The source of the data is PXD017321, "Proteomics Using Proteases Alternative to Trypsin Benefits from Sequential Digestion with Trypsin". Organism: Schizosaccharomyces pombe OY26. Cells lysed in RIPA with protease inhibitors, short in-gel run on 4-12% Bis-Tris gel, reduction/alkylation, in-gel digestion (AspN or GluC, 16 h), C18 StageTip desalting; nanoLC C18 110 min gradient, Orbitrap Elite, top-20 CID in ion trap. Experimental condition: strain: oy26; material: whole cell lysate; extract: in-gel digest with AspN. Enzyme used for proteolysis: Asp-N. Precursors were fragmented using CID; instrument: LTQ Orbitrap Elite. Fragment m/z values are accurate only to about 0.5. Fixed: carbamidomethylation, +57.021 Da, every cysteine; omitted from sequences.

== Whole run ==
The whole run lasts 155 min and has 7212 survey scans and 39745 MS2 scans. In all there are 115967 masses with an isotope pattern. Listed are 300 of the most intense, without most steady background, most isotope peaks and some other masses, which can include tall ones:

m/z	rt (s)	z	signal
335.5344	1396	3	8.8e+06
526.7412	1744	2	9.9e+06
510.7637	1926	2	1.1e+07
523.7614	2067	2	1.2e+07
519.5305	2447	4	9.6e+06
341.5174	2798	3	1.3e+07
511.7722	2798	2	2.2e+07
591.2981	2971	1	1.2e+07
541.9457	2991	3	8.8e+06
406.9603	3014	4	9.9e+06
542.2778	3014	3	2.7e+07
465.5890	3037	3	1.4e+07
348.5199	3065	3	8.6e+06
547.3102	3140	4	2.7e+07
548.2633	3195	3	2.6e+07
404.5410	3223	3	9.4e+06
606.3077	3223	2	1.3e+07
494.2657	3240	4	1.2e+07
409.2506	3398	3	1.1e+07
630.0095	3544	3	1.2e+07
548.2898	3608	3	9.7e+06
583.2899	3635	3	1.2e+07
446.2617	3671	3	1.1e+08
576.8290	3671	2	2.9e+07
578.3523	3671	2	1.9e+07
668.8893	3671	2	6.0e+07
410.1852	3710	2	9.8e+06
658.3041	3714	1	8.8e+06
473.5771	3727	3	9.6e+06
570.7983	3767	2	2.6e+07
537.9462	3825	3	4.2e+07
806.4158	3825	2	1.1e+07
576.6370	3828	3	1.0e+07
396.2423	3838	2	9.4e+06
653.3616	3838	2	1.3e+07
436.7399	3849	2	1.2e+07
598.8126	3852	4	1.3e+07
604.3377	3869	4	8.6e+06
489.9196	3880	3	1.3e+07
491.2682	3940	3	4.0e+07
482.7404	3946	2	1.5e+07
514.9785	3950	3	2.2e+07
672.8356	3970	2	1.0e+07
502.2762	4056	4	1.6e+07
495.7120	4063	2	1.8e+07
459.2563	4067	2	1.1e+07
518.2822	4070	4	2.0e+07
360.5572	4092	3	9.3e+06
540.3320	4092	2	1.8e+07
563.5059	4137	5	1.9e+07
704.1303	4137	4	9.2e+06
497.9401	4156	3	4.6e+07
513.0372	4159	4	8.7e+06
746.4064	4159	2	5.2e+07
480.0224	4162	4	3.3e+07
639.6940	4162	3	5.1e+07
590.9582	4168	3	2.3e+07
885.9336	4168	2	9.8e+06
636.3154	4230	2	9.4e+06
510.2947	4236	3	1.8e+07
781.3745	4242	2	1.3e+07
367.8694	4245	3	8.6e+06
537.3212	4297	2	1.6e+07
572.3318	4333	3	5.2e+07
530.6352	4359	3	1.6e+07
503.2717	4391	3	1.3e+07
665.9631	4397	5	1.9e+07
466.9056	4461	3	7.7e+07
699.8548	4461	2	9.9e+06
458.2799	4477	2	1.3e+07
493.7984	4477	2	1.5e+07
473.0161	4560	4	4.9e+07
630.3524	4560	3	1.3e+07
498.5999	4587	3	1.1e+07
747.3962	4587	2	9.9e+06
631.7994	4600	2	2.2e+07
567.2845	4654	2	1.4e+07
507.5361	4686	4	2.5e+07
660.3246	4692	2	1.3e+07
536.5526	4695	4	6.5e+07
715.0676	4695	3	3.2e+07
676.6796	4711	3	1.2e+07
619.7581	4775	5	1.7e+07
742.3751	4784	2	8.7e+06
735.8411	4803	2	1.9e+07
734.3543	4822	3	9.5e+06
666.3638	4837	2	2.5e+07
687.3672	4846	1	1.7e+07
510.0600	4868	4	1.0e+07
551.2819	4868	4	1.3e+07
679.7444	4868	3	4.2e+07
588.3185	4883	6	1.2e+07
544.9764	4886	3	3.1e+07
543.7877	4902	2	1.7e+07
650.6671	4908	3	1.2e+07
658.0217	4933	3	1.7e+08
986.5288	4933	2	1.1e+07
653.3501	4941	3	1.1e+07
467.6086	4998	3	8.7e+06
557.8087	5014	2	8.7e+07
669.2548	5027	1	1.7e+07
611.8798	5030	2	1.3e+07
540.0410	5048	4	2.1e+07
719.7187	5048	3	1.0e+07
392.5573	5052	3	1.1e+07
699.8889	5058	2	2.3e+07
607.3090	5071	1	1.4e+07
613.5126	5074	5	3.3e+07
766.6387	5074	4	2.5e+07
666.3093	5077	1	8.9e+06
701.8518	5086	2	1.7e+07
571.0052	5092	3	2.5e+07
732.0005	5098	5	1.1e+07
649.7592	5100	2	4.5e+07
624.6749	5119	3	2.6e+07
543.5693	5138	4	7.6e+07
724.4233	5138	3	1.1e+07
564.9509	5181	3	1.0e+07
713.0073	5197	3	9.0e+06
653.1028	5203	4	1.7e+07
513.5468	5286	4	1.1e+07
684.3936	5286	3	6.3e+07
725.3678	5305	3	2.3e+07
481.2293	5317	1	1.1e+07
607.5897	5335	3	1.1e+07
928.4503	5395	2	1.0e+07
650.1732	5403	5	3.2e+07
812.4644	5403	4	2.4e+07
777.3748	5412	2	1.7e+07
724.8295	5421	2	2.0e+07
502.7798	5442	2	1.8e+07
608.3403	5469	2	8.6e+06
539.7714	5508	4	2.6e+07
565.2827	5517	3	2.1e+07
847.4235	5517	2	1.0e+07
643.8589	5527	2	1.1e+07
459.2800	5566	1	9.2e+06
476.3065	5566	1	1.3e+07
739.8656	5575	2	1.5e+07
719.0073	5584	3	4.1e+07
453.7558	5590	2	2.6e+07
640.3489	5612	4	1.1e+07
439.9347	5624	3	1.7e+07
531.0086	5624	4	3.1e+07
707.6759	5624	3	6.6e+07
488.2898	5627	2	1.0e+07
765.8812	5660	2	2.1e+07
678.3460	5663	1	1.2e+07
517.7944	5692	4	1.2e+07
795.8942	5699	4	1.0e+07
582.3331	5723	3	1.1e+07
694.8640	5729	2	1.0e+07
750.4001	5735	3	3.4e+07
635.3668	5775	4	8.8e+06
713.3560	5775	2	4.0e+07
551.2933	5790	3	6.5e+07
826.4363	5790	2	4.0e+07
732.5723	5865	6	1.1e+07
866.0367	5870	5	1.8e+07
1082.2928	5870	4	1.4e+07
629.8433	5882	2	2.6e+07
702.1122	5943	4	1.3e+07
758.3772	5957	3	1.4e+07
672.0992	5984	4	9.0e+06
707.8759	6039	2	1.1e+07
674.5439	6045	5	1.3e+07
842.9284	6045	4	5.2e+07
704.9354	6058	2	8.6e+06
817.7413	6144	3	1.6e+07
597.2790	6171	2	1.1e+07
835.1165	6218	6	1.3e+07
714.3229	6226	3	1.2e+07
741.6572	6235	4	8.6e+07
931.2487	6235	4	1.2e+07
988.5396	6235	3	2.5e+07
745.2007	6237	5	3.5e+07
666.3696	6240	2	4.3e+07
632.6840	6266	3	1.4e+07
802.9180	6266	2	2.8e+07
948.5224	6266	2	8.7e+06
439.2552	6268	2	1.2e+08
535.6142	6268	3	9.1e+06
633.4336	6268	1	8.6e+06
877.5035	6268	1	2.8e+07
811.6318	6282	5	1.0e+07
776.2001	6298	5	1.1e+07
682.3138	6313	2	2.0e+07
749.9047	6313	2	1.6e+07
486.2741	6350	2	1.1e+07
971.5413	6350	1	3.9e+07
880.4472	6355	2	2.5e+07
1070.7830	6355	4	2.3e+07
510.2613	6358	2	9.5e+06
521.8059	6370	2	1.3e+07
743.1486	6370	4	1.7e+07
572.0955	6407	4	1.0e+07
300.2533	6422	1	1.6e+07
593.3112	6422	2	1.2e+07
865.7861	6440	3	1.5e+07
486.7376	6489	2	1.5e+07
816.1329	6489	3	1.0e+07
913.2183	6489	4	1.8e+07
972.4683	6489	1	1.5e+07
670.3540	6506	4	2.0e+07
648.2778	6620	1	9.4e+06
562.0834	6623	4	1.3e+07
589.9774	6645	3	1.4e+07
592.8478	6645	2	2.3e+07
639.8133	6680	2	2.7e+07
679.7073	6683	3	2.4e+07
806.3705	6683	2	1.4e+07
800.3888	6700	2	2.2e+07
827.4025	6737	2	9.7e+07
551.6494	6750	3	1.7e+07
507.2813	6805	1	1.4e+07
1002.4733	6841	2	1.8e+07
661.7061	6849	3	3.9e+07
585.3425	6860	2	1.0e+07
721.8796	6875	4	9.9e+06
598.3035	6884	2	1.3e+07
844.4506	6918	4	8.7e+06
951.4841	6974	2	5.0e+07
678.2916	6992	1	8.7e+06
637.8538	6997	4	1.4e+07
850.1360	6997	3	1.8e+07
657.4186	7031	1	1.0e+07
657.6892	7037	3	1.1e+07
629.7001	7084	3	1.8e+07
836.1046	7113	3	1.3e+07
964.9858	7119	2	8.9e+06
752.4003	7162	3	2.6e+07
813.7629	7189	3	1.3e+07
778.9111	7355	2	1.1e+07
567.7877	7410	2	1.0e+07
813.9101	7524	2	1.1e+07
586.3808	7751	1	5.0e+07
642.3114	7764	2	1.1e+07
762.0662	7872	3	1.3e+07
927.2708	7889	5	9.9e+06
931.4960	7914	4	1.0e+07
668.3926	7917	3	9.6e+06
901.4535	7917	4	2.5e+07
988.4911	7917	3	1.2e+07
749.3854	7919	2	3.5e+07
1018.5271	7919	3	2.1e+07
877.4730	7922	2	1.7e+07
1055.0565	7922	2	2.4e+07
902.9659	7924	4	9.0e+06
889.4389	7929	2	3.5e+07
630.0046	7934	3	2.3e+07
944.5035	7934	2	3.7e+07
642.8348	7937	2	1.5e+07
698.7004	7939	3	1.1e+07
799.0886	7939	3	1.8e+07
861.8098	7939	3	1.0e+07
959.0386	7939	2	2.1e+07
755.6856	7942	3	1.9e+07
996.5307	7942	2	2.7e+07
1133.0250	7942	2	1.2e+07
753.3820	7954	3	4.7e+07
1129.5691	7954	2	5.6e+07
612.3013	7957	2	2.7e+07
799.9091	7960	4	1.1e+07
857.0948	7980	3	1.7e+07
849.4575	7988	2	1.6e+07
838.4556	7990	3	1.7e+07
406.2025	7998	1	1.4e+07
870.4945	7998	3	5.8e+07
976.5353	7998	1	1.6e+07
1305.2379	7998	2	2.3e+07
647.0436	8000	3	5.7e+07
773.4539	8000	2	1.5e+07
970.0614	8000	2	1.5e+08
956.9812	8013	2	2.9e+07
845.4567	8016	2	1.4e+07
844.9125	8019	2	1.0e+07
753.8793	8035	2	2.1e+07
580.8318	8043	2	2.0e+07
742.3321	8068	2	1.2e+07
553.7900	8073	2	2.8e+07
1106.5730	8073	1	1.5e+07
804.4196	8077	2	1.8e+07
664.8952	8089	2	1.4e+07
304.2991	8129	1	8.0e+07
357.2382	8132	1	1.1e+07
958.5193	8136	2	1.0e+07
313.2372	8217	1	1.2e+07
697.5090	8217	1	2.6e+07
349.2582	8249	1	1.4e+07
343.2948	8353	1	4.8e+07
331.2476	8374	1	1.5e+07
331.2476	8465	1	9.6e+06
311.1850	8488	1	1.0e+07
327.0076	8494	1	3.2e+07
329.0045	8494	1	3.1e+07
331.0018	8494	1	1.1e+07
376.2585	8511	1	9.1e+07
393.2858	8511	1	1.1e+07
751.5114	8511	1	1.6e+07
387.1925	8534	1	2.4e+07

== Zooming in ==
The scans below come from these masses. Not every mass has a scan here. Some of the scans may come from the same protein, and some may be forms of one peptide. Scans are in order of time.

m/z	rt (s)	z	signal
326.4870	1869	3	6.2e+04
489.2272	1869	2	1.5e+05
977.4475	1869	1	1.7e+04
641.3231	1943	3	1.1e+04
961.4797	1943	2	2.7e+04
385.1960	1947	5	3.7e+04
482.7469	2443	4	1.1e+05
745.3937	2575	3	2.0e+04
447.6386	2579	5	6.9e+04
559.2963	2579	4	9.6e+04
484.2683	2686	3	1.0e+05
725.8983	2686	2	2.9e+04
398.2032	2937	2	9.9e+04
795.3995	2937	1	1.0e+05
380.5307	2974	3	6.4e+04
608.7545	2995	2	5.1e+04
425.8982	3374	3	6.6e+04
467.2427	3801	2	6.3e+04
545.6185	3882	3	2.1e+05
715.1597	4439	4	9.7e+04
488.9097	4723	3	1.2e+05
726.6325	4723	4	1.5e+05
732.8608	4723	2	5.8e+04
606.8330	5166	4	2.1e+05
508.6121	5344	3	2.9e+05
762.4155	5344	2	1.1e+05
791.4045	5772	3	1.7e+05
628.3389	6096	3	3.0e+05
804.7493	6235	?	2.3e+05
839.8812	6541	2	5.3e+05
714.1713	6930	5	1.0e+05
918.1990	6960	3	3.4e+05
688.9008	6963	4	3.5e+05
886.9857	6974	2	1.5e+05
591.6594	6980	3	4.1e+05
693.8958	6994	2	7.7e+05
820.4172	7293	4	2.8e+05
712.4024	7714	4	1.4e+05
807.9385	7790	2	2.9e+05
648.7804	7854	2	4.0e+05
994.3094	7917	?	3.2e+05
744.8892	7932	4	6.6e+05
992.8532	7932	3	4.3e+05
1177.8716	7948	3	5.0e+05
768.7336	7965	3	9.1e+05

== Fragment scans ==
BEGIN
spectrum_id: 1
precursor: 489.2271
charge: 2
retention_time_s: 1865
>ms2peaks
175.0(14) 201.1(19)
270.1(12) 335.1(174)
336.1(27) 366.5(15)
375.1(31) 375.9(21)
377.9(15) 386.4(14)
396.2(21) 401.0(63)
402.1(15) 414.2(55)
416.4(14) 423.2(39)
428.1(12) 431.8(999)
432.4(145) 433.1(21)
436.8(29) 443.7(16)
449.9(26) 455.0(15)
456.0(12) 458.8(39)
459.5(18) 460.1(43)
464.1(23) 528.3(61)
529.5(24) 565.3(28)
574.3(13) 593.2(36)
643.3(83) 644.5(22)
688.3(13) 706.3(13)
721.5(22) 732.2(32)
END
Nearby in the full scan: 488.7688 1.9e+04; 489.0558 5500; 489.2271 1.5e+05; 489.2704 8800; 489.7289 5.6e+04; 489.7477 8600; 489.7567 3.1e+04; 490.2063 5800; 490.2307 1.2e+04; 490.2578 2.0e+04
Sequence: DIREECR (prob. 98%)
Identified fragments: 335.1 y2 | 431.8 y6²⁺ | 464.1 y3 | 593.2 y4 | 643.3 b5 | 644.5 b5 M+1 | 732.2 y5-NH3

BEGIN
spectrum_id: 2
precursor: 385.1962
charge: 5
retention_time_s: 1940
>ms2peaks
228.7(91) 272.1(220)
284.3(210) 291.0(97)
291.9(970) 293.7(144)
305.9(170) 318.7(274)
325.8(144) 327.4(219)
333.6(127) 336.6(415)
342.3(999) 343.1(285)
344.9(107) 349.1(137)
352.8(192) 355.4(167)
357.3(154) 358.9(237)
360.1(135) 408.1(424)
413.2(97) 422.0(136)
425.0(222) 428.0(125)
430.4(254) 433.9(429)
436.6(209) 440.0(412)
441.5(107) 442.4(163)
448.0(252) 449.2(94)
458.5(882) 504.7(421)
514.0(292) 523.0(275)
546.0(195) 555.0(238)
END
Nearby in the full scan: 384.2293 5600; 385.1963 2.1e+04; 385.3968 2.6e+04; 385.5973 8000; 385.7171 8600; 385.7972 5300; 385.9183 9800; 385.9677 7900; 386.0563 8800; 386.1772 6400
Sequence: DRARHELETMHRSQR (prob. 99%)
Identified fragments: 272.1 b2 | 318.7 b5²⁺ | 336.6 b8³⁺ | 342.3 y5²⁺ | 440.0 b7²⁺ | 458.5 y7²⁺ | 504.7 b8²⁺ | 523.0 y8²⁺ | 555.0 b9²⁺

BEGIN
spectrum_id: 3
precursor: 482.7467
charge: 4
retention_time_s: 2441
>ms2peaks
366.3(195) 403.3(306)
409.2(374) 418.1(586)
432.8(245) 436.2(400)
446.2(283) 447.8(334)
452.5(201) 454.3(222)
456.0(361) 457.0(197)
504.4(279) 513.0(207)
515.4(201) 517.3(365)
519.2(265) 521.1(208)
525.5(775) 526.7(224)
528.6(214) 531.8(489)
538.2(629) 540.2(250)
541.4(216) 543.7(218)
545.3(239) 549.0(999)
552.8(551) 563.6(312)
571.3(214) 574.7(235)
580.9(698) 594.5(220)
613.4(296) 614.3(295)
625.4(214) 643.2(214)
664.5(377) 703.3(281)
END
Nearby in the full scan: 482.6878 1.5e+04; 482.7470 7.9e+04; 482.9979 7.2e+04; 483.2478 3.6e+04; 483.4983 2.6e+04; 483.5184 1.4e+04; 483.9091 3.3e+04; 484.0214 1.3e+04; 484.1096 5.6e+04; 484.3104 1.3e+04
Sequence: unidentified

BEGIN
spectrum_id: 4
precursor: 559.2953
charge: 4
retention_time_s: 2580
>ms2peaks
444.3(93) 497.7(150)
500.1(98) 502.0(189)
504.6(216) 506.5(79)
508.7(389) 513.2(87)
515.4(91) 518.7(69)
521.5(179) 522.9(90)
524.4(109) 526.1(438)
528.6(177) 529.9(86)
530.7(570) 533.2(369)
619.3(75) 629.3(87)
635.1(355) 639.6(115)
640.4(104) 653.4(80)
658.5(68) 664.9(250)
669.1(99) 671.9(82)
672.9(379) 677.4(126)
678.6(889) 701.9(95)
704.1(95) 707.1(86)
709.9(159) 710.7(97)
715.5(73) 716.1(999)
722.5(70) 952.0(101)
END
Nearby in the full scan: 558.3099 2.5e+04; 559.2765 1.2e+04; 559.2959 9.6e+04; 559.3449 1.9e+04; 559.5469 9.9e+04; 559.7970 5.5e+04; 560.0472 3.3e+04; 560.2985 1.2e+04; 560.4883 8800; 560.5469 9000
Sequence: DKKEKMEREMKNKNLELA (prob. 85%)
Identified fragments: 530.7 y9²⁺ | 629.3 b5 | 635.1 b15³⁺ | 653.4 b10²⁺ | 716.1 b17³⁺ | 952.0 b15²⁺

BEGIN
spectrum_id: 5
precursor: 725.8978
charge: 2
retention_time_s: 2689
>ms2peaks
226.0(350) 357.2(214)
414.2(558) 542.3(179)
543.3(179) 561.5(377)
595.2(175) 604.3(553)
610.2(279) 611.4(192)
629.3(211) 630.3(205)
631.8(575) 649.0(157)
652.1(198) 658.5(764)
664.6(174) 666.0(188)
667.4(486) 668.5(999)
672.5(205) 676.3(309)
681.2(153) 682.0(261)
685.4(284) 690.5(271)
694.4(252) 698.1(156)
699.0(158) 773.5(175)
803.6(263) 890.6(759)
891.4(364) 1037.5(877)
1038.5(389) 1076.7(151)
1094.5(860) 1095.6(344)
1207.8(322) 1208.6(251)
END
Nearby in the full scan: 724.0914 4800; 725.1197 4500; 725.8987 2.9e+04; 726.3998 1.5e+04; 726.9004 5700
Sequence: DKLGFSSSSKPKAV (prob. 99%)
Identified fragments: 226.0 b2-H2O | 357.2 b3 | 414.2 y4 or b4 | 542.3 y5 | 543.3 b5-H2O | 561.5 b5 | 604.3 y12²⁺ | 629.3 y6 | 631.8 b12²⁺ | 667.4 b13²⁺ | 668.5 y13²⁺ | 803.6 y8 | 890.6 y9 | 891.4 y9 M+1 | 1037.5 y10 | 1038.5 y10 M+1 | 1094.5 y11 | 1095.6 y11 M+1 | 1207.8 y12 | 1208.6 y12 M+1

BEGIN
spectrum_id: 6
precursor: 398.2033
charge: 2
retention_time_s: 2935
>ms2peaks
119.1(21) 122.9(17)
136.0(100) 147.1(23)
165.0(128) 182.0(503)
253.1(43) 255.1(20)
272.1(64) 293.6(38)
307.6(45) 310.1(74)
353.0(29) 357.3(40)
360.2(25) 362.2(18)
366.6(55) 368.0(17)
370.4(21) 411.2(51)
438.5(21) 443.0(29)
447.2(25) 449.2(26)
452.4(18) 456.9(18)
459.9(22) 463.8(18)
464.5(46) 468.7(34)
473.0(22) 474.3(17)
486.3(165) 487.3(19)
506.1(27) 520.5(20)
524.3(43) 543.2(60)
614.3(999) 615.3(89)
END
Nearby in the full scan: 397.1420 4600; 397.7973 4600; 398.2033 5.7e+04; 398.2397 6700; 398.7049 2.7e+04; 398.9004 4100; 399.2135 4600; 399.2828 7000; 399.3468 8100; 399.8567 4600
Sequence: DRITGAY (prob. 99%)
Identified fragments: 136.0 Imm-Y | 165.0 y1-NH3 | 182.0 y1 | 253.1 y2 | 255.1 b2-NH3 | 272.1 b2 | 310.1 y3 | 411.2 y4 | 486.3 b4 | 487.3 b4 M+1 | 524.3 y5 | 543.2 b5 | 614.3 b6 | 615.3 b6 M+1

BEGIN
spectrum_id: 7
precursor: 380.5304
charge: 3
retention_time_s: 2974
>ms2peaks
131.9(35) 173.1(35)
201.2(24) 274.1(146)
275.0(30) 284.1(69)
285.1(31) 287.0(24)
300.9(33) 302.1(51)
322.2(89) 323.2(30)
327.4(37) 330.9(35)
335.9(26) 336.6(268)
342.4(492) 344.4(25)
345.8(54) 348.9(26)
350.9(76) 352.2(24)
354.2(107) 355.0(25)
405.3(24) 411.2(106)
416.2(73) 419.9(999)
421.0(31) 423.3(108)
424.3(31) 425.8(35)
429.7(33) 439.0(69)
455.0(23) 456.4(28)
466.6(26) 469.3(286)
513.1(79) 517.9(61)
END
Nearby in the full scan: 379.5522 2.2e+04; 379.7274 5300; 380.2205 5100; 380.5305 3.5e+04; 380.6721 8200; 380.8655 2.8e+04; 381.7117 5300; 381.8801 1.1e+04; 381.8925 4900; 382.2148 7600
Sequence: DWMRKTFR (prob. 95%)
Identified fragments: 274.1 a2 | 302.1 b2 | 322.2 y2 | 342.4 y7³⁺ | 354.2 y5²⁺ | 411.2 y6-NH3²⁺ or y6-H2O²⁺ | 419.9 y6²⁺ | 423.3 y3 | 424.3 y3 M+1

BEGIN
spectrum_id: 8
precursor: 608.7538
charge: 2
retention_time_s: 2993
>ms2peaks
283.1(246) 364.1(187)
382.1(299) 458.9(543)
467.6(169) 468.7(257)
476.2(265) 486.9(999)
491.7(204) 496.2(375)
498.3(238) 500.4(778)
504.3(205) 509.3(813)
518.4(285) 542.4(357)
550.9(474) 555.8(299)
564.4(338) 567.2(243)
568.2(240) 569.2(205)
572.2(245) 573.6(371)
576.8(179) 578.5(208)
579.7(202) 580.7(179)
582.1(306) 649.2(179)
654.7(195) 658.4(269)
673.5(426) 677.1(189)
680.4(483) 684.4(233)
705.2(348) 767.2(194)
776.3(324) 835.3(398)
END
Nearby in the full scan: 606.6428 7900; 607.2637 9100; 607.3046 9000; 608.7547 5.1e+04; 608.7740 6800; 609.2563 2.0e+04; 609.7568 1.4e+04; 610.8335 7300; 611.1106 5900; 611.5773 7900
Sequence: DEHWHAGTTY (prob. 99%)
Identified fragments: 283.1 y2 | 364.1 b3-H2O | 382.1 b3 | 486.9 y8²⁺ | 649.2 y6 | 705.2 b5 | 776.3 b6 | 835.3 y7

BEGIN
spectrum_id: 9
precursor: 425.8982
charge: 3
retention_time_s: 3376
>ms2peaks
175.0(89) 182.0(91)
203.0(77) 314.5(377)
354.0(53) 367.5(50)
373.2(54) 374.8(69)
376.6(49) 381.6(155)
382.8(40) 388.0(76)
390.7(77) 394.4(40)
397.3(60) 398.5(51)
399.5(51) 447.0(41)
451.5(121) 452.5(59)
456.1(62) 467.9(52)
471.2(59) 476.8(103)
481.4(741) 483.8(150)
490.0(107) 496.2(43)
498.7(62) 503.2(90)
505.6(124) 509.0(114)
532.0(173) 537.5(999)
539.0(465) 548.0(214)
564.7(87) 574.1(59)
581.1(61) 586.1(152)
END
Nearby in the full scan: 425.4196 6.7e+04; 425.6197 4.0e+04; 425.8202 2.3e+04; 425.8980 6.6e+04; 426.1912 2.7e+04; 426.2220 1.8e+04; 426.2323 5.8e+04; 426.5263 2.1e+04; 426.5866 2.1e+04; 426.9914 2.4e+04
Sequence: DSGLRGGVRPVY (prob. 99%)
Identified fragments: 175.0 a2 | 182.0 y1 | 203.0 b2 | 373.2 b4 | 509.0 y9²⁺ | 537.5 y10²⁺ | 539.0 b11-H2O²⁺ | 548.0 b11²⁺ | 586.1 b6

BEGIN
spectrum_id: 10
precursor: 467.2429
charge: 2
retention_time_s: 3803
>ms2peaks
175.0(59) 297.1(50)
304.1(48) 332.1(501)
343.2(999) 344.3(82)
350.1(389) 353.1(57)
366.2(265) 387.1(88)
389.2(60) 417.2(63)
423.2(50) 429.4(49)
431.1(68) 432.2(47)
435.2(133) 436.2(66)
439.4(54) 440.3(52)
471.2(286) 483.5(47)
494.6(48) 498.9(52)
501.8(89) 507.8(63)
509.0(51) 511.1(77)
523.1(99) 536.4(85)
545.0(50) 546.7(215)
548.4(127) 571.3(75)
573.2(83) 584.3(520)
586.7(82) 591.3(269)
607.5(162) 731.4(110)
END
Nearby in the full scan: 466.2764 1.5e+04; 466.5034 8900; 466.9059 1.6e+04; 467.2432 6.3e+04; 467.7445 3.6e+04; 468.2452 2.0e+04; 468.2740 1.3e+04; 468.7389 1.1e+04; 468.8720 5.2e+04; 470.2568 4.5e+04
Sequence: DSFLQPAR (prob. 99%)
Identified fragments: 332.1 b3-H2O | 343.2 y3 | 350.1 b3 | 366.2 y6²⁺ | 435.2 a4 | 471.2 y4 | 573.2 b5-H2O | 584.3 y5 | 591.3 b5 | 731.4 y6

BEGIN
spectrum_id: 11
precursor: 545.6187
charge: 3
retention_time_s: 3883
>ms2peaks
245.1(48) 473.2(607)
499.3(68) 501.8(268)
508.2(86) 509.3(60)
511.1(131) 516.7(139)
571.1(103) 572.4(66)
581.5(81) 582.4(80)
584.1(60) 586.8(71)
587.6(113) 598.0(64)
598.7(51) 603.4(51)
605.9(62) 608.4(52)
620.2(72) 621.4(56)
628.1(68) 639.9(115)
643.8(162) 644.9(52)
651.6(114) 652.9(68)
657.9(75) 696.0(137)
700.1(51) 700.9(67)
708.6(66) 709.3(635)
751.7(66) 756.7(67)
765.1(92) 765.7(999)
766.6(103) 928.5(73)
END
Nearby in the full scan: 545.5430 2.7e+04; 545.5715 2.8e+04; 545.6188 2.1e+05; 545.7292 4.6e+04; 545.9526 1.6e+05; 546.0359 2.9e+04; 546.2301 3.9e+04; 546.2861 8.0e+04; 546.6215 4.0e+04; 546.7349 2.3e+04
Sequence: DELMKKLARSEDIS (prob. 90%)
Identified fragments: 245.1 b2 | 473.2 b12³⁺ | 586.8 b10²⁺ | 651.6 b11²⁺ | 696.0 y12²⁺ | 709.3 b12²⁺ | 765.7 b13²⁺

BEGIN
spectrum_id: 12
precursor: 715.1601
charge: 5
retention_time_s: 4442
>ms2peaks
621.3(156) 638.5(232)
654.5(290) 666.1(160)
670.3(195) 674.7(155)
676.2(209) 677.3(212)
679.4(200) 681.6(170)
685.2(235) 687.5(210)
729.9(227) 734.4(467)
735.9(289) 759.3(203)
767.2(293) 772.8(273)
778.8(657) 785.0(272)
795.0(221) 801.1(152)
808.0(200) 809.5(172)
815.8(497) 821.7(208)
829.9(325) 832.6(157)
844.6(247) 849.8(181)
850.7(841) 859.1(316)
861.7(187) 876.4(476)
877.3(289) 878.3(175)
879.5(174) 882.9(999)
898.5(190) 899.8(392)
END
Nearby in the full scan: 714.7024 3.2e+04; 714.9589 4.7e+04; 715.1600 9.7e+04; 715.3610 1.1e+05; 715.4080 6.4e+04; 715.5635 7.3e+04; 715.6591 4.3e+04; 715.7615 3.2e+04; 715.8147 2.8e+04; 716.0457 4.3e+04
Sequence: DSSRPYAVFSQEENGEHVNLKAFPDHTLRVK via the M+1 peak (prob. 50%); alternatively DSSRPYAVFSQEEN[+0.9840]GEHVNLKAFPDHTLRVK (prob. 5%)
Identified fragments (top candidate): 778.8 y20³⁺ | 876.4 b8 | 877.3 b8 M+1

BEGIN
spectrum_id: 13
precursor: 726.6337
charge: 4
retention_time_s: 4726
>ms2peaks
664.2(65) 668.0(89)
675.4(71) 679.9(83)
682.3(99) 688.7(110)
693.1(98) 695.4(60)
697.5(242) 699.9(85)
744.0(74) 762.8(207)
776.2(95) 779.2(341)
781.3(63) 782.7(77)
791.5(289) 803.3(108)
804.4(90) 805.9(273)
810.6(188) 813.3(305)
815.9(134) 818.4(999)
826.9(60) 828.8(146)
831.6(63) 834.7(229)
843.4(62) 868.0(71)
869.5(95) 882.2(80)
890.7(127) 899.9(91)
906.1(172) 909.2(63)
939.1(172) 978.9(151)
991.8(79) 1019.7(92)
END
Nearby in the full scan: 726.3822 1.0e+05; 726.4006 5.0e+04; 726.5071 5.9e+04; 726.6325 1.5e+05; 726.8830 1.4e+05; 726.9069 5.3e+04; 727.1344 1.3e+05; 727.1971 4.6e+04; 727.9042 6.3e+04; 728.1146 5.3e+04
Sequence: DAAVKWSHGNTLLAKAAGTASEYKATAVA via the M+1 peak (prob. 60%); alternatively NNLREQIKEQKKVSESTQSSLQSLQ via the M+1 peak (prob. 5%)
Identified fragments (top candidate): 697.5 b13²⁺ | 868.0 b17²⁺

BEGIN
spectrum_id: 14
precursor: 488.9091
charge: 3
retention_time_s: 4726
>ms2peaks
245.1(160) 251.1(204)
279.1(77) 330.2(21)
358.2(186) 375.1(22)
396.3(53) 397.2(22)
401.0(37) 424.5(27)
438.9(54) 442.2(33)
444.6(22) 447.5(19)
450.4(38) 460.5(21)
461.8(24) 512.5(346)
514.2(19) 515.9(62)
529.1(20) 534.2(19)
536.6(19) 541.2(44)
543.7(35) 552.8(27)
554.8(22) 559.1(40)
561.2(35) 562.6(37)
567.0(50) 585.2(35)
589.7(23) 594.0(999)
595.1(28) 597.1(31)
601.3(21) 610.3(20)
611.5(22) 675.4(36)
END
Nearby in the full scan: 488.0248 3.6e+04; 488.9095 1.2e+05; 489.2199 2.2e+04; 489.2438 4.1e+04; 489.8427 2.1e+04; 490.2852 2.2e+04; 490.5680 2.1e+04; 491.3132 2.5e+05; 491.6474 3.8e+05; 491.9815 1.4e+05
Sequence: DYYFKFPNAKTA (prob. 99%)
Identified fragments: 251.1 a2 | 279.1 b2 | 438.9 y8²⁺ | 442.2 b3 | 512.5 y9²⁺ | 594.0 y10²⁺ | 601.3 y6 | 675.4 y11²⁺

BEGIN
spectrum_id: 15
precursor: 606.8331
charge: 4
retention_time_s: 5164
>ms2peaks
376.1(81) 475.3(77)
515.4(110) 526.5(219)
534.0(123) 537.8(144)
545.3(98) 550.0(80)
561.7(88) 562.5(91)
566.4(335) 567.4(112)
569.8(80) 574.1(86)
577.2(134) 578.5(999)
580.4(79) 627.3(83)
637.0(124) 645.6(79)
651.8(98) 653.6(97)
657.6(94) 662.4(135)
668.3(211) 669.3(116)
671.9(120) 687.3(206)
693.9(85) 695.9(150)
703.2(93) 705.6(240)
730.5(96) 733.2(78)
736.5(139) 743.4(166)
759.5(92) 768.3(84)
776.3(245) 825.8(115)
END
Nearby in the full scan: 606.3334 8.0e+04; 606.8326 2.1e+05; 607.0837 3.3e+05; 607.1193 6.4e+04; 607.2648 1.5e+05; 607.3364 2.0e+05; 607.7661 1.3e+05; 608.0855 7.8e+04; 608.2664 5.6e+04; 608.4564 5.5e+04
Sequence: DRRTVFVSQLANRLTSRELY (prob. 90%)
Identified fragments: 580.4 y4 | 768.3 y6 | 776.3 y13²⁺

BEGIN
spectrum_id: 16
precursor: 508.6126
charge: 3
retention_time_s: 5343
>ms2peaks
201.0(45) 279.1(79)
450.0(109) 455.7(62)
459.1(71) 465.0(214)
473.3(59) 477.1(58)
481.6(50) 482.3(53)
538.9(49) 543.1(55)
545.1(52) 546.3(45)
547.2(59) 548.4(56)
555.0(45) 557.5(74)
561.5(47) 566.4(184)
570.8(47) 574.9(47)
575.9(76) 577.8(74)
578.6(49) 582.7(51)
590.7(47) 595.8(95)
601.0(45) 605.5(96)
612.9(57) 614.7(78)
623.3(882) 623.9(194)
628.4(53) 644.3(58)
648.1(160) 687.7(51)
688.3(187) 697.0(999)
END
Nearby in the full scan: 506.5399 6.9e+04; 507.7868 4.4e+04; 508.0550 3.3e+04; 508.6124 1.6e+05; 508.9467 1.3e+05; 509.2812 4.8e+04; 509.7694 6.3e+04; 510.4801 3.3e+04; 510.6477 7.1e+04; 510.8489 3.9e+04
Sequence: DIIKLHGGEPANFL (prob. 90%)
Identified fragments: 482.3 b9²⁺ | 566.4 b11²⁺ or b5-NH3 | 623.3 b12²⁺ | 648.1 y12²⁺ | 688.3 b13-H2O²⁺ or b13-NH3²⁺ | 697.0 b13²⁺

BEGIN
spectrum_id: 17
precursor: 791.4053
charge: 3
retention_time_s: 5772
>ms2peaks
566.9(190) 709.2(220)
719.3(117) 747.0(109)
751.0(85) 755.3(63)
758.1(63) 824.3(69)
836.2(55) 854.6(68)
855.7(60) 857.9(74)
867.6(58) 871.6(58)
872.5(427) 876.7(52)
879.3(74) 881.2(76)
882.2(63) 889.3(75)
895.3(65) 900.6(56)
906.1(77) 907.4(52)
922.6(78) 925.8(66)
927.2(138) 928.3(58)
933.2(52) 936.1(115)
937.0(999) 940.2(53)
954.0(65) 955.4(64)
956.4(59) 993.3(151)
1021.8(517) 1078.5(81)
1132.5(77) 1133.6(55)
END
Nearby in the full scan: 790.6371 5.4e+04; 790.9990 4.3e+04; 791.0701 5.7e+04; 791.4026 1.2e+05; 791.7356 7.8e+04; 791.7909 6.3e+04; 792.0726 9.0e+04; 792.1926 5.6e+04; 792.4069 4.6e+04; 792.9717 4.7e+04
Sequence: DTLGIEYYGNIPVHIQENAPK via the M+1 peak (prob. 40%); alternatively DTLGIEYYGNIPVHIQEN[+0.9840]APK (prob. 25%); alternatively DTLGIEYYGN[+0.9840]IPVHIQENAPK (prob. 20%)
Identified fragments (top candidate): 566.9 y10²⁺ | 709.2 y13²⁺ or b13-H2O²⁺ | 719.3 y19³⁺ | 937.0 y16²⁺ | 955.4 b8 | 993.3 y17²⁺ | 1021.8 y18²⁺ | 1078.5 y19²⁺ | 1132.5 y10 | 1133.6 y10 M+1

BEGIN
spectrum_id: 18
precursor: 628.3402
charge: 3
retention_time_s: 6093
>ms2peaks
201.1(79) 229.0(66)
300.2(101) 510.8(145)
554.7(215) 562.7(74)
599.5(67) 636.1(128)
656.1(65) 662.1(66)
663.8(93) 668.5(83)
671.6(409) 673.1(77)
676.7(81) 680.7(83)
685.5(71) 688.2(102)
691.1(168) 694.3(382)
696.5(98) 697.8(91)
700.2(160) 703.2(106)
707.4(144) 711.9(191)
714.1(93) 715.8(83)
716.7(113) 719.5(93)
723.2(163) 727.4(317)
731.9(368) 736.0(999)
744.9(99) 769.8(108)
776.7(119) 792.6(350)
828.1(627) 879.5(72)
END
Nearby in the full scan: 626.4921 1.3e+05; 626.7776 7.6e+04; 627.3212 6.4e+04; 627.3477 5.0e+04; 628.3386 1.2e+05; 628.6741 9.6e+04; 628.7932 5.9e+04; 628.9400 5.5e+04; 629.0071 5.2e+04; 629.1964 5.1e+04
Sequence: DIAIEAYSPLTHGIRLN (prob. 99%)
Identified fragments: 201.1 a2 | 300.2 b3 | 510.8 y9²⁺ | 554.7 y10²⁺ | 636.1 y11²⁺ | 656.1 b12²⁺ | 671.6 y12²⁺ | 736.0 y13²⁺ | 792.6 y14²⁺ | 828.1 y15²⁺

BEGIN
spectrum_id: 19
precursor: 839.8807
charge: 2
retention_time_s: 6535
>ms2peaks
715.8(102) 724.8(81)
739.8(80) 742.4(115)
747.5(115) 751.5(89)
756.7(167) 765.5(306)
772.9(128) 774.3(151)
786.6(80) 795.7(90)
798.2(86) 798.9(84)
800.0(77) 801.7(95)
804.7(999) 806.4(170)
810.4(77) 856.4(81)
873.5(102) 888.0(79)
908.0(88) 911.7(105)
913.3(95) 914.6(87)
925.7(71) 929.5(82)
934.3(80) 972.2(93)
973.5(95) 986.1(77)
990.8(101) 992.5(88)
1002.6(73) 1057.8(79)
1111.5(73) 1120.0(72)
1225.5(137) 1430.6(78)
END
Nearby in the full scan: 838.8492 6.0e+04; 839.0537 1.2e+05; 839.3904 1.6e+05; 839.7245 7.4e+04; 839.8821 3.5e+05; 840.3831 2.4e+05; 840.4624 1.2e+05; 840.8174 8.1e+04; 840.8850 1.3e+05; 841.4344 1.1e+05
Sequence: DQPINTGFSNGDDSVL (prob. 60%)
Identified fragments: 806.4 y8 | 856.4 b8-NH3 | 873.5 b8 | 992.5 y10-H2O | 1111.5 y11 | 1225.5 y12 | 1430.6 b14-H2O

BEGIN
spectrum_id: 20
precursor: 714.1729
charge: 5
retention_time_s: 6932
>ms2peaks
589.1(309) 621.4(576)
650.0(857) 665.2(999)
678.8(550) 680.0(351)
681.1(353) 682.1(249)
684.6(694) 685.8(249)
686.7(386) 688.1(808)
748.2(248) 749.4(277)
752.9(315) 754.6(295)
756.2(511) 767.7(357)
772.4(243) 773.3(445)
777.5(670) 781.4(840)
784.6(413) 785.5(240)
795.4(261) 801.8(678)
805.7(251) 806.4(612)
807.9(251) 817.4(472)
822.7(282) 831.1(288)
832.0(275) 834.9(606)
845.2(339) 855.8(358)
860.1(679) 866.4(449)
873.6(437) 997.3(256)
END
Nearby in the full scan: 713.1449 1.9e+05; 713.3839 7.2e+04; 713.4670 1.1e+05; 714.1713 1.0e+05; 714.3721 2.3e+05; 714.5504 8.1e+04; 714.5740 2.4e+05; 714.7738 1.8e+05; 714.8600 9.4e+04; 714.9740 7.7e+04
Sequence: DIIKLHGGEPANFLDVGGNANAEAIREAFSLITN (prob. 25%)
Identified fragments: 749.4 a7 | 777.5 b7

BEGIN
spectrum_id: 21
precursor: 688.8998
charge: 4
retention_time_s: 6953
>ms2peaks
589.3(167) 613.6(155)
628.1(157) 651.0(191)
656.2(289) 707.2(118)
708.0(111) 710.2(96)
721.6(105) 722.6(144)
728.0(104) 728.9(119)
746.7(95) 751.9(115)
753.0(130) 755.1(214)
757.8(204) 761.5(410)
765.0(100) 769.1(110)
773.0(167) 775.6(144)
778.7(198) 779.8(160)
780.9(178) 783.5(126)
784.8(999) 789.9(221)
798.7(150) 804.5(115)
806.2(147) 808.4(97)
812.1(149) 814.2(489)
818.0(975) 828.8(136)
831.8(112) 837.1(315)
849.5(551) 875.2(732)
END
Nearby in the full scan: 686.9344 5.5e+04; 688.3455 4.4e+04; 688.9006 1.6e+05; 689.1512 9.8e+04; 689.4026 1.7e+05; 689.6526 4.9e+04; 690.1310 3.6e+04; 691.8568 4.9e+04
Sequence: DKVTPASISKVVSSLLAKPASTVAVGNL (prob. 80%)
Identified fragments: 784.8 b24³⁺ | 814.2 y17²⁺

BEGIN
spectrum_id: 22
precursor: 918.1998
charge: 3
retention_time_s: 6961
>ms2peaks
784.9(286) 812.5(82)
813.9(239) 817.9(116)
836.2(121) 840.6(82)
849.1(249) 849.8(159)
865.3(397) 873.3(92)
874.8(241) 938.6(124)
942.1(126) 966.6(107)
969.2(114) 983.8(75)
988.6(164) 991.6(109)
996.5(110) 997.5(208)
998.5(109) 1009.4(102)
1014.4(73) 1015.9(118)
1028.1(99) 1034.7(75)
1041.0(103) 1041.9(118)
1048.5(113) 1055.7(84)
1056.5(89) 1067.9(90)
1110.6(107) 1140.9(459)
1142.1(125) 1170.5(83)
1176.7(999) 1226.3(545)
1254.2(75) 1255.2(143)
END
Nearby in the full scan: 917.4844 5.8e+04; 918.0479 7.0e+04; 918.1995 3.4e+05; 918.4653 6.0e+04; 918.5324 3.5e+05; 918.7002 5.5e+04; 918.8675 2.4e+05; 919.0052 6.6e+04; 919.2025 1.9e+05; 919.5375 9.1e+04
Sequence: DKVTPASISKVVSSLLAKPASTVAVGNL (prob. 90%)
Identified fragments: 812.5 b8 | 813.9 y17²⁺ or b16²⁺ | 849.1 b17²⁺ | 1056.5 y11 | 1140.9 b23²⁺ | 1254.2 b26²⁺ | 1255.2 y26²⁺

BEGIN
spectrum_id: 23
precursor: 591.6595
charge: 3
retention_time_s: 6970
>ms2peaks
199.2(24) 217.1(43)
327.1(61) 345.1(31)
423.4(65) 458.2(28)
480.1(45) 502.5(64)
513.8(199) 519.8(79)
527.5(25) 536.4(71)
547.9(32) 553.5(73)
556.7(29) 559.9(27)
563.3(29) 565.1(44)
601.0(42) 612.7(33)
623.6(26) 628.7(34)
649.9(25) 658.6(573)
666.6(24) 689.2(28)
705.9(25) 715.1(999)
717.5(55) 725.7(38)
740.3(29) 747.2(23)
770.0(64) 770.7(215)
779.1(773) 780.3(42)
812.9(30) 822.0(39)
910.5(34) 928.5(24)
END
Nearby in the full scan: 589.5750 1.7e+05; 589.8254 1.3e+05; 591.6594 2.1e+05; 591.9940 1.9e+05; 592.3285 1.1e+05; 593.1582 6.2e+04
Sequence: DTQIDELLKSQLEKL (prob. 99%)
Identified fragments: 217.1 b2 | 327.1 b3-H2O | 345.1 b3 | 423.4 y7²⁺ | 458.2 b4 | 480.1 y8²⁺ | 502.5 y4 | 513.8 y13-H2O³⁺ | 536.4 y9²⁺ | 601.0 y10²⁺ | 658.6 y11²⁺ | 715.1 y12²⁺ | 717.5 y6 | 779.1 y13²⁺ | 910.5 b8-H2O | 928.5 b8

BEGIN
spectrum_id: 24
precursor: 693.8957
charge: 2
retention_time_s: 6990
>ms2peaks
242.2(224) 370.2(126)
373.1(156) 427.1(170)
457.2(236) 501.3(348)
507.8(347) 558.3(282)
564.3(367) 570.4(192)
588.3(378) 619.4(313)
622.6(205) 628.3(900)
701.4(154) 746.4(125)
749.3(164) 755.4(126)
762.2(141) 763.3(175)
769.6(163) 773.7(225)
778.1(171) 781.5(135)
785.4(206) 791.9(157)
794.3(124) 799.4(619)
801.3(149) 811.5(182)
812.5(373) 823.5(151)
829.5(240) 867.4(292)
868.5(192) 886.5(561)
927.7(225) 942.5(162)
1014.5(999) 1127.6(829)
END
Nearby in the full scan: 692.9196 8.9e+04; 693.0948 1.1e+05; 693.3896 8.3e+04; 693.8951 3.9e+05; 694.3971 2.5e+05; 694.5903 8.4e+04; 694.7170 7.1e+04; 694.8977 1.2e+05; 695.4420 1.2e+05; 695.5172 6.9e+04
Sequence: DESLLQLSKLQL (prob. 99%)
Identified fragments: 373.1 y3 | 427.1 b4-H2O | 501.3 y4 | 507.8 b9²⁺ | 558.3 b5 | 564.3 b10²⁺ | 570.4 y5-H2O | 588.3 y5 | 628.3 b11²⁺ | 701.4 y6 | 799.4 b7 | 811.5 y7-H2O | 829.5 y7 | 886.5 b8 | 942.5 y8 | 1014.5 b9 | 1127.6 b10

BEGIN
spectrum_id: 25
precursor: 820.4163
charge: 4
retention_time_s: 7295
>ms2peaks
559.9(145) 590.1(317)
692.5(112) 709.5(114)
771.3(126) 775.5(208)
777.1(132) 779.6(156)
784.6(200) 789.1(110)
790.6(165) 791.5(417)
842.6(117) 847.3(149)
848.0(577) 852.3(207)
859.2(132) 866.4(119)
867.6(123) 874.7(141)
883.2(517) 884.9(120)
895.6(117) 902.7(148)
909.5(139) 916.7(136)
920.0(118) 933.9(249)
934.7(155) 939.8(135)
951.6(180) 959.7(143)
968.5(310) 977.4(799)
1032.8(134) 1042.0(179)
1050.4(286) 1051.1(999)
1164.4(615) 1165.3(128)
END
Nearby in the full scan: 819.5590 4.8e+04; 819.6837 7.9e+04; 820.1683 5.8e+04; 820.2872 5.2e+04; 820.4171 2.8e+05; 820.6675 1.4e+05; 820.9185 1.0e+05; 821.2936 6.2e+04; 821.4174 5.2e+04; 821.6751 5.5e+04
Sequence: DHSEVINGVNLFSTAIYEVANNAKGLSRTTG via the M+1 peak (prob. 15%); alternatively DHSEVINGVNLFSTAIYEVANN[+0.9840]AKGLSRTTG (prob. 10%); alternatively DHSEVINGVNLFSTAIYEVAN[+0.9840]NAKGLSRTTG (prob. 10%)
Identified fragments (top candidate): 590.1 b11²⁺ | 709.5 y14²⁺ | 852.3 b8 | 883.2 y17²⁺ | 920.0 b26³⁺ | 933.9 y18²⁺ | 951.6 b9 | 977.4 y19²⁺ | 1050.4 y20²⁺ | 1164.4 y22²⁺

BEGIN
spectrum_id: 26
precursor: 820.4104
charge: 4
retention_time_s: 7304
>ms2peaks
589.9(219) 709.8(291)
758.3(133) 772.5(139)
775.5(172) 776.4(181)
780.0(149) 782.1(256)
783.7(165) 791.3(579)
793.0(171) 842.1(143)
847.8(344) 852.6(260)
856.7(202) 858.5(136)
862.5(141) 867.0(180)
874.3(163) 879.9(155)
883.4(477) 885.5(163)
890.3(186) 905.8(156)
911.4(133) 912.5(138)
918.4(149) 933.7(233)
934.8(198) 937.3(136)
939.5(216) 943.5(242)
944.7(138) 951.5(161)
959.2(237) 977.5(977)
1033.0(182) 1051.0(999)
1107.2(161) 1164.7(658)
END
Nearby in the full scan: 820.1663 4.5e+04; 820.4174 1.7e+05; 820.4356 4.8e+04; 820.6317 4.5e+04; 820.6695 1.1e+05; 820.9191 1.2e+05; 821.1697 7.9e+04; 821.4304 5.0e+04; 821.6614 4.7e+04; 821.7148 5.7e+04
Sequence: DHSEVINGVNLFSTAIYEVANN[+0.9840]AKGLSRTTG (prob. 40%); alternatively DHSEVINGVNLFSTAIYEVAN[+0.9840]NAKGLSRTTG (prob. 35%)
Identified fragments (top candidate): 589.9 b11²⁺ | 791.3 y15²⁺ | 793.0 b15²⁺ | 847.8 y16²⁺ | 867.0 y25³⁺ | 883.4 y17²⁺ | 951.5 b9 | 977.5 y19²⁺ | 1051.0 y20²⁺ | 1164.7 y22²⁺

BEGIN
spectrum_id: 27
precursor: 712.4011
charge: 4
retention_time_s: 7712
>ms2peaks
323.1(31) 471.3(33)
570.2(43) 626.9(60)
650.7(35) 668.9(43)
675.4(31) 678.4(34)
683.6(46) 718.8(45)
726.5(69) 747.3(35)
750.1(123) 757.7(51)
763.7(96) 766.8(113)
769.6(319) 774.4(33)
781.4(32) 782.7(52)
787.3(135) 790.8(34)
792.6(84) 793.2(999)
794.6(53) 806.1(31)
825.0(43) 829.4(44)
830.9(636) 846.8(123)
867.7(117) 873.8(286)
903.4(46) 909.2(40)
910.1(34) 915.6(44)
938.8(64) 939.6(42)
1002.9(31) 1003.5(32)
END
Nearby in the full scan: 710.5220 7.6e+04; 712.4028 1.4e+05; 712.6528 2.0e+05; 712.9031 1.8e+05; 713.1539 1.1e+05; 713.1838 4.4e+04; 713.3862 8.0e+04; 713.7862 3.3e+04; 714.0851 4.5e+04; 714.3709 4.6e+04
Sequence: DNQLAETAQAIQQAILRLQNIAAKPK (prob. 90%)
Identified fragments: 471.3 b4 | 718.8 y13²⁺ | 769.6 y21³⁺ | 782.7 y14²⁺ | 793.2 y22³⁺ | 830.9 y23³⁺ | 846.8 y15²⁺ | 903.4 y16²⁺ | 938.8 y17²⁺ | 1002.9 y18²⁺

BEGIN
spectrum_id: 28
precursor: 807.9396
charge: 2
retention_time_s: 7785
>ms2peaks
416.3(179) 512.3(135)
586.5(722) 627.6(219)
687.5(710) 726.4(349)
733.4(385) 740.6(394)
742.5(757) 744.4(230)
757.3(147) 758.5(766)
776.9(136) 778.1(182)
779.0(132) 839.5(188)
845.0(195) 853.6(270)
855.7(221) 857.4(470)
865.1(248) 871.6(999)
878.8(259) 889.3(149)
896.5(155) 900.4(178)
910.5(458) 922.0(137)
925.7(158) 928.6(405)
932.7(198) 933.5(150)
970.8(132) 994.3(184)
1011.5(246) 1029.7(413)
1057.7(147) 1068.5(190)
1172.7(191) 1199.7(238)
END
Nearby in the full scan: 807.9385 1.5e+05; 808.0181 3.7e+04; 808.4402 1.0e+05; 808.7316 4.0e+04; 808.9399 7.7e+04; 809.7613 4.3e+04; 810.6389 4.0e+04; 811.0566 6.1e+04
Sequence: DDIVDSVLATGIQRL (prob. 99%)
Identified fragments: 416.3 y3 | 512.3 y4-NH3 | 586.5 y5 | 627.6 y12-H2O²⁺ | 687.5 y6 | 726.4 b7-H2O | 742.5 b14²⁺ | 744.4 b7 | 758.5 y7 | 839.5 b8-H2O | 853.6 y8-H2O | 857.4 b8 | 871.6 y8 | 910.5 b9-H2O | 928.6 b9 | 970.8 y9 | 1011.5 b10-H2O | 1029.7 b10 | 1057.7 y10 | 1068.5 b11-H2O | 1172.7 y11 | 1199.7 b12

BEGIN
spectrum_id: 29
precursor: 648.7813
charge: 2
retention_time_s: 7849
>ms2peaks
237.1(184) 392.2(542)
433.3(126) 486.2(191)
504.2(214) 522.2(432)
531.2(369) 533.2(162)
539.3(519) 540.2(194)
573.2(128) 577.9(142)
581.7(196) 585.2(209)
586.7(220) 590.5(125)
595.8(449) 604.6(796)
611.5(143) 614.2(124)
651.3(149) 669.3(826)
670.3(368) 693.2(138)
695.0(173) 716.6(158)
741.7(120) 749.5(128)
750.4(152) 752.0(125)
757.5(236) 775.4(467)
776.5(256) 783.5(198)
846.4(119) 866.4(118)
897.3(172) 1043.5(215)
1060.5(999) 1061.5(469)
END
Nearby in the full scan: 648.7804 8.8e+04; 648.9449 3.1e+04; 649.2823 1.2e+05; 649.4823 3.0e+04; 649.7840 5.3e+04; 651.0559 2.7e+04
Sequence: DFSTAFNNYFA (prob. 99%)
Identified fragments: 237.1 y2 | 433.3 b4-H2O | 504.2 b5-H2O | 522.2 b5 | 651.3 b6-H2O | 669.3 b6 | 670.3 b6 M+1 | 775.4 y6 | 776.5 y6 M+1 | 783.5 b7 | 846.4 y7 | 897.3 b8 | 1043.5 b9-NH3 | 1060.5 b9 | 1061.5 b9 M+1

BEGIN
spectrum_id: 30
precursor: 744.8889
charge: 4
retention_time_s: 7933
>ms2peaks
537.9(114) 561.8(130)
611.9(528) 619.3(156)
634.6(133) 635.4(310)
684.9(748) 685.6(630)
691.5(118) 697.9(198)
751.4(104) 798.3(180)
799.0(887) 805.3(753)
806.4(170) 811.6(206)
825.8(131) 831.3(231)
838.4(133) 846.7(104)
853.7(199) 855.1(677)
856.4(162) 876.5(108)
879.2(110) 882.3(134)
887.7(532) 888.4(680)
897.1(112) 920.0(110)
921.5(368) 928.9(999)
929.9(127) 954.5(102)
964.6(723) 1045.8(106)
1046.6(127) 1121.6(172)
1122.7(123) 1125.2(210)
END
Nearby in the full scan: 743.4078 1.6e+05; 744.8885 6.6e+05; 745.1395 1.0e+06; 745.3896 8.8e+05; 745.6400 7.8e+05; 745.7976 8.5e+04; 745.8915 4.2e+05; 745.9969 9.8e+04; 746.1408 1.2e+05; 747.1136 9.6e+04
Sequence: DTVTAGKDVYAFLNLFFAKFPQYAHL (prob. 90%)
Identified fragments: 537.9 y9²⁺ | 684.9 y11²⁺ | 691.5 b13²⁺ | 798.3 y13²⁺ | 805.3 b15²⁺ | 811.6 y20³⁺ | 825.8 b22³⁺ | 855.1 y14²⁺ | 928.9 y15²⁺ | 1045.8 y17²⁺ | 1121.6 b11 | 1122.7 b11 M+1 | 1125.2 b20²⁺

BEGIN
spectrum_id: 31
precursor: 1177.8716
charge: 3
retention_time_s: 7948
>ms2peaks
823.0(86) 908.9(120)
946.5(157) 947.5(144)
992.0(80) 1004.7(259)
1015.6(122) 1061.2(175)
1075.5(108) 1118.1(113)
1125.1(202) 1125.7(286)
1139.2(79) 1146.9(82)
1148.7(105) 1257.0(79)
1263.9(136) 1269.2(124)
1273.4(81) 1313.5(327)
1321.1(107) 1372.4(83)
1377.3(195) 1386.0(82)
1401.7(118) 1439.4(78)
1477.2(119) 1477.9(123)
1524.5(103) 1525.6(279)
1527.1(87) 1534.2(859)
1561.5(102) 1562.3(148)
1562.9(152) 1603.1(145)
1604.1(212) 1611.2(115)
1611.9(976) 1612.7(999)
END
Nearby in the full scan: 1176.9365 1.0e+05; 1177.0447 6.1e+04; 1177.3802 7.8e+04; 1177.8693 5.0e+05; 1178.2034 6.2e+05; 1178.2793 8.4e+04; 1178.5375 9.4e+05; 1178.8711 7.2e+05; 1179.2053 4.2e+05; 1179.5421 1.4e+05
Sequence: DQEHLCYPETGAIESYLNQEFVQEALGVEY (prob. 90%)
Identified fragments: 946.5 b7 | 1061.2 b18²⁺ | 1125.1 b19²⁺ | 1273.4 b10 | 1313.5 b11-NH3 | 1401.7 b12 | 1524.5 b26-H2O²⁺ | 1525.6 y13 | 1611.2 b28²⁺

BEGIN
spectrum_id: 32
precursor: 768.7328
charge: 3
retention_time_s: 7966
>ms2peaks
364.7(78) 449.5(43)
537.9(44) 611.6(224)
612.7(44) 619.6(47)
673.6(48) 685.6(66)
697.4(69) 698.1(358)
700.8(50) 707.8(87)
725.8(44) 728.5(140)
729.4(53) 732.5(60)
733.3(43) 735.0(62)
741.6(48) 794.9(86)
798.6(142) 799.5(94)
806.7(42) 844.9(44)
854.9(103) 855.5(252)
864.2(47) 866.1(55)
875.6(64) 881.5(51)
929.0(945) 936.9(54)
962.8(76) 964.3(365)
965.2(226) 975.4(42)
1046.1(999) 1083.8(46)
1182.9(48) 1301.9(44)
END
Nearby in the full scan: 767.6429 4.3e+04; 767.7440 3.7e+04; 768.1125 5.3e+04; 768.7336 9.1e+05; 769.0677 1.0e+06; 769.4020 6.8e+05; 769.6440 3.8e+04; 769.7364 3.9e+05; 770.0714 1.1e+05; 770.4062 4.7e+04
Relative to scan 30, this peptide measures about 672.35 Da lighter. The peaks in common include scan 30's y9²⁺, y13²⁺, y14²⁺ and y15²⁺. Moved by the same mass: that scan's b11 to 449.5 (b4 here).
Sequence: DVYAFLNLFFAKFPQYAHL (prob. 99%)
Identified fragments: 364.7 y6²⁺ | 449.5 b4 | 537.9 y9²⁺ | 611.6 y10²⁺ | 619.6 y15³⁺ | 728.5 y6 | 729.4 y6 M+1 | 741.6 y12²⁺ | 798.6 y13²⁺ | 854.9 y14²⁺ | 875.6 y7 | 929.0 y15²⁺ | 964.3 y16²⁺ | 1083.8 b9 | 1301.9 b11

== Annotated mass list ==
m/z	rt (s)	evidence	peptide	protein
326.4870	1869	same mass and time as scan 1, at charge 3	DIREECR	cpy1
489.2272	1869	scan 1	DIREECR	cpy1
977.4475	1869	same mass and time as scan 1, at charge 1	DIREECR	cpy1
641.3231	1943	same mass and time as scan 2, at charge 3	DRARHELETMHRSQR	end4
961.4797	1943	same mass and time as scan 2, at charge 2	DRARHELETMHRSQR	end4
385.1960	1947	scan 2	DRARHELETMHRSQR	end4
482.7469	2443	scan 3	unknown	-
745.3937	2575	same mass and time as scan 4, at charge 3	DKKEKMEREMKNKNLELA	end4
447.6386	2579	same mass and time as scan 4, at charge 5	DKKEKMEREMKNKNLELA	end4
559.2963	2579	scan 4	DKKEKMEREMKNKNLELA	end4
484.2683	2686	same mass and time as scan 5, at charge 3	DKLGFSSSSKPKAV	SPCC1620.08
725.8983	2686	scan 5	DKLGFSSSSKPKAV	SPCC1620.08
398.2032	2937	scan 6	DRITGAY	cpy1
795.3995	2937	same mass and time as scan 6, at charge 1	DRITGAY	cpy1
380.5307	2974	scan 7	DWMRKTFR	cpy1
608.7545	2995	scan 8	DEHWHAGTTY	SPAP32A8.02
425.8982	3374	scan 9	DSGLRGGVRPVY	SPCC1620.08
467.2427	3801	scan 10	DSFLQPAR	cpy1
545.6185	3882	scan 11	DELMKKLARSEDIS	rsd1
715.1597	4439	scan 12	DSSRPYAVFSQEENGEHVNLKAFPDHTLRVK via the M+1 peak (uncertain)	cpy1, if the peptide is right
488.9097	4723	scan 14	DYYFKFPNAKTA	rsd1
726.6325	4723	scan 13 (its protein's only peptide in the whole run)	DAAVKWSHGNTLLAKAAGTASEYKATAVA via the M+1 peak (uncertain)	qcr2, if the peptide is right (rests on one peptide)
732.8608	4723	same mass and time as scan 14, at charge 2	DYYFKFPNAKTA	rsd1
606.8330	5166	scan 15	DRRTVFVSQLANRLTSRELY	rsd1
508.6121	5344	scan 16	DIIKLHGGEPANFL	SPCC1620.08
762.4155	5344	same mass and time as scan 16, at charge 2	DIIKLHGGEPANFL	SPCC1620.08
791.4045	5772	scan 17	DTLGIEYYGNIPVHIQENAPK via the M+1 peak (uncertain)	cpy1
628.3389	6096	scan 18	DIAIEAYSPLTHGIRLN	SPAP32A8.02
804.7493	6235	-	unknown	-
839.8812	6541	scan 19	DQPINTGFSNGDDSVL (uncertain)	cpy1, if the peptide is right
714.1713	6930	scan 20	DIIKLHGGEPANFLDVGGNANAEAIREAFSLITN (only a guess)	SPCC1620.08, if the peptide is right
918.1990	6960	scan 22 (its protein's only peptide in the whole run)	DKVTPASISKVVSSLLAKPASTVAVGNL	qcr2 (rests on one peptide)
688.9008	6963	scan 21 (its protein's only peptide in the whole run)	DKVTPASISKVVSSLLAKPASTVAVGNL (uncertain)	qcr2, if the peptide is right (rests on one peptide)
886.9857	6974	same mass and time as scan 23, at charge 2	DTQIDELLKSQLEKL	end4
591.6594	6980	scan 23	DTQIDELLKSQLEKL	end4
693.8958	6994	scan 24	DESLLQLSKLQL	end4
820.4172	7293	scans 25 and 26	DHSEVINGVNLFSTAIYEVANN[+0.9840]AKGLSRTTG (only a guess)	end4, if the peptide is right
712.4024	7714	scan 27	DNQLAETAQAIQQAILRLQNIAAKPK	end4
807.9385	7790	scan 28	DDIVDSVLATGIQRL	end4
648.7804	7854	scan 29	DFSTAFNNYFA	end4
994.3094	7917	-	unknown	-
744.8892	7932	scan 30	DTVTAGKDVYAFLNLFFAKFPQYAHL	cpy1
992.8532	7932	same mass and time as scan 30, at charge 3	DTVTAGKDVYAFLNLFFAKFPQYAHL	cpy1
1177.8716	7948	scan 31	DQEHLCYPETGAIESYLNQEFVQEALGVEY	cpy1
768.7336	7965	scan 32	DVYAFLNLFFAKFPQYAHL	cpy1

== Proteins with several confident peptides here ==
- Scans 1, 6, 7, 10, 17, 30, 31 and 32: 8 peptides of Carboxypeptidase Y (cpy1, O13849). These scans cover residues 100-107, 467-487, 682-707, 790-796, 839-875 and 893-900 of its 1002 residues. Scans 12 and 19 may belong here too.
- Scans 2, 4, 23, 24, 27, 28 and 29: 7 peptides of Endocytosis protein end4 (end4, Q9P6L5). These scans cover residues 527-544, 551-565, 651-662, 672-701, 737-747 and 871-896 of its 1102 residues. Scans 25 and 26 may belong here too.
- Scans 5, 9 and 16: 3 peptides of Succinate--CoA ligase [ADP-forming] subunit beta, mitochondrial (SPCC1620.08, O94415). These scans cover residues 82-93, 194-207 and 303-316 of its 433 residues. Scan 20 may belong here too.
- Scans 8 and 18: 2 peptides of Uncharacterized oxidoreductase P32A8.02 (SPAP32A8.02, Q9C1X5). These scans cover residues 189-205 and 268-277 of its 283 residues.
- Scans 11, 14 and 15: 3 peptides of RNA-binding protein rsd1 (rsd1, O13845). These scans cover residues 238-257, 477-490 and 592-603 of its 603 residues.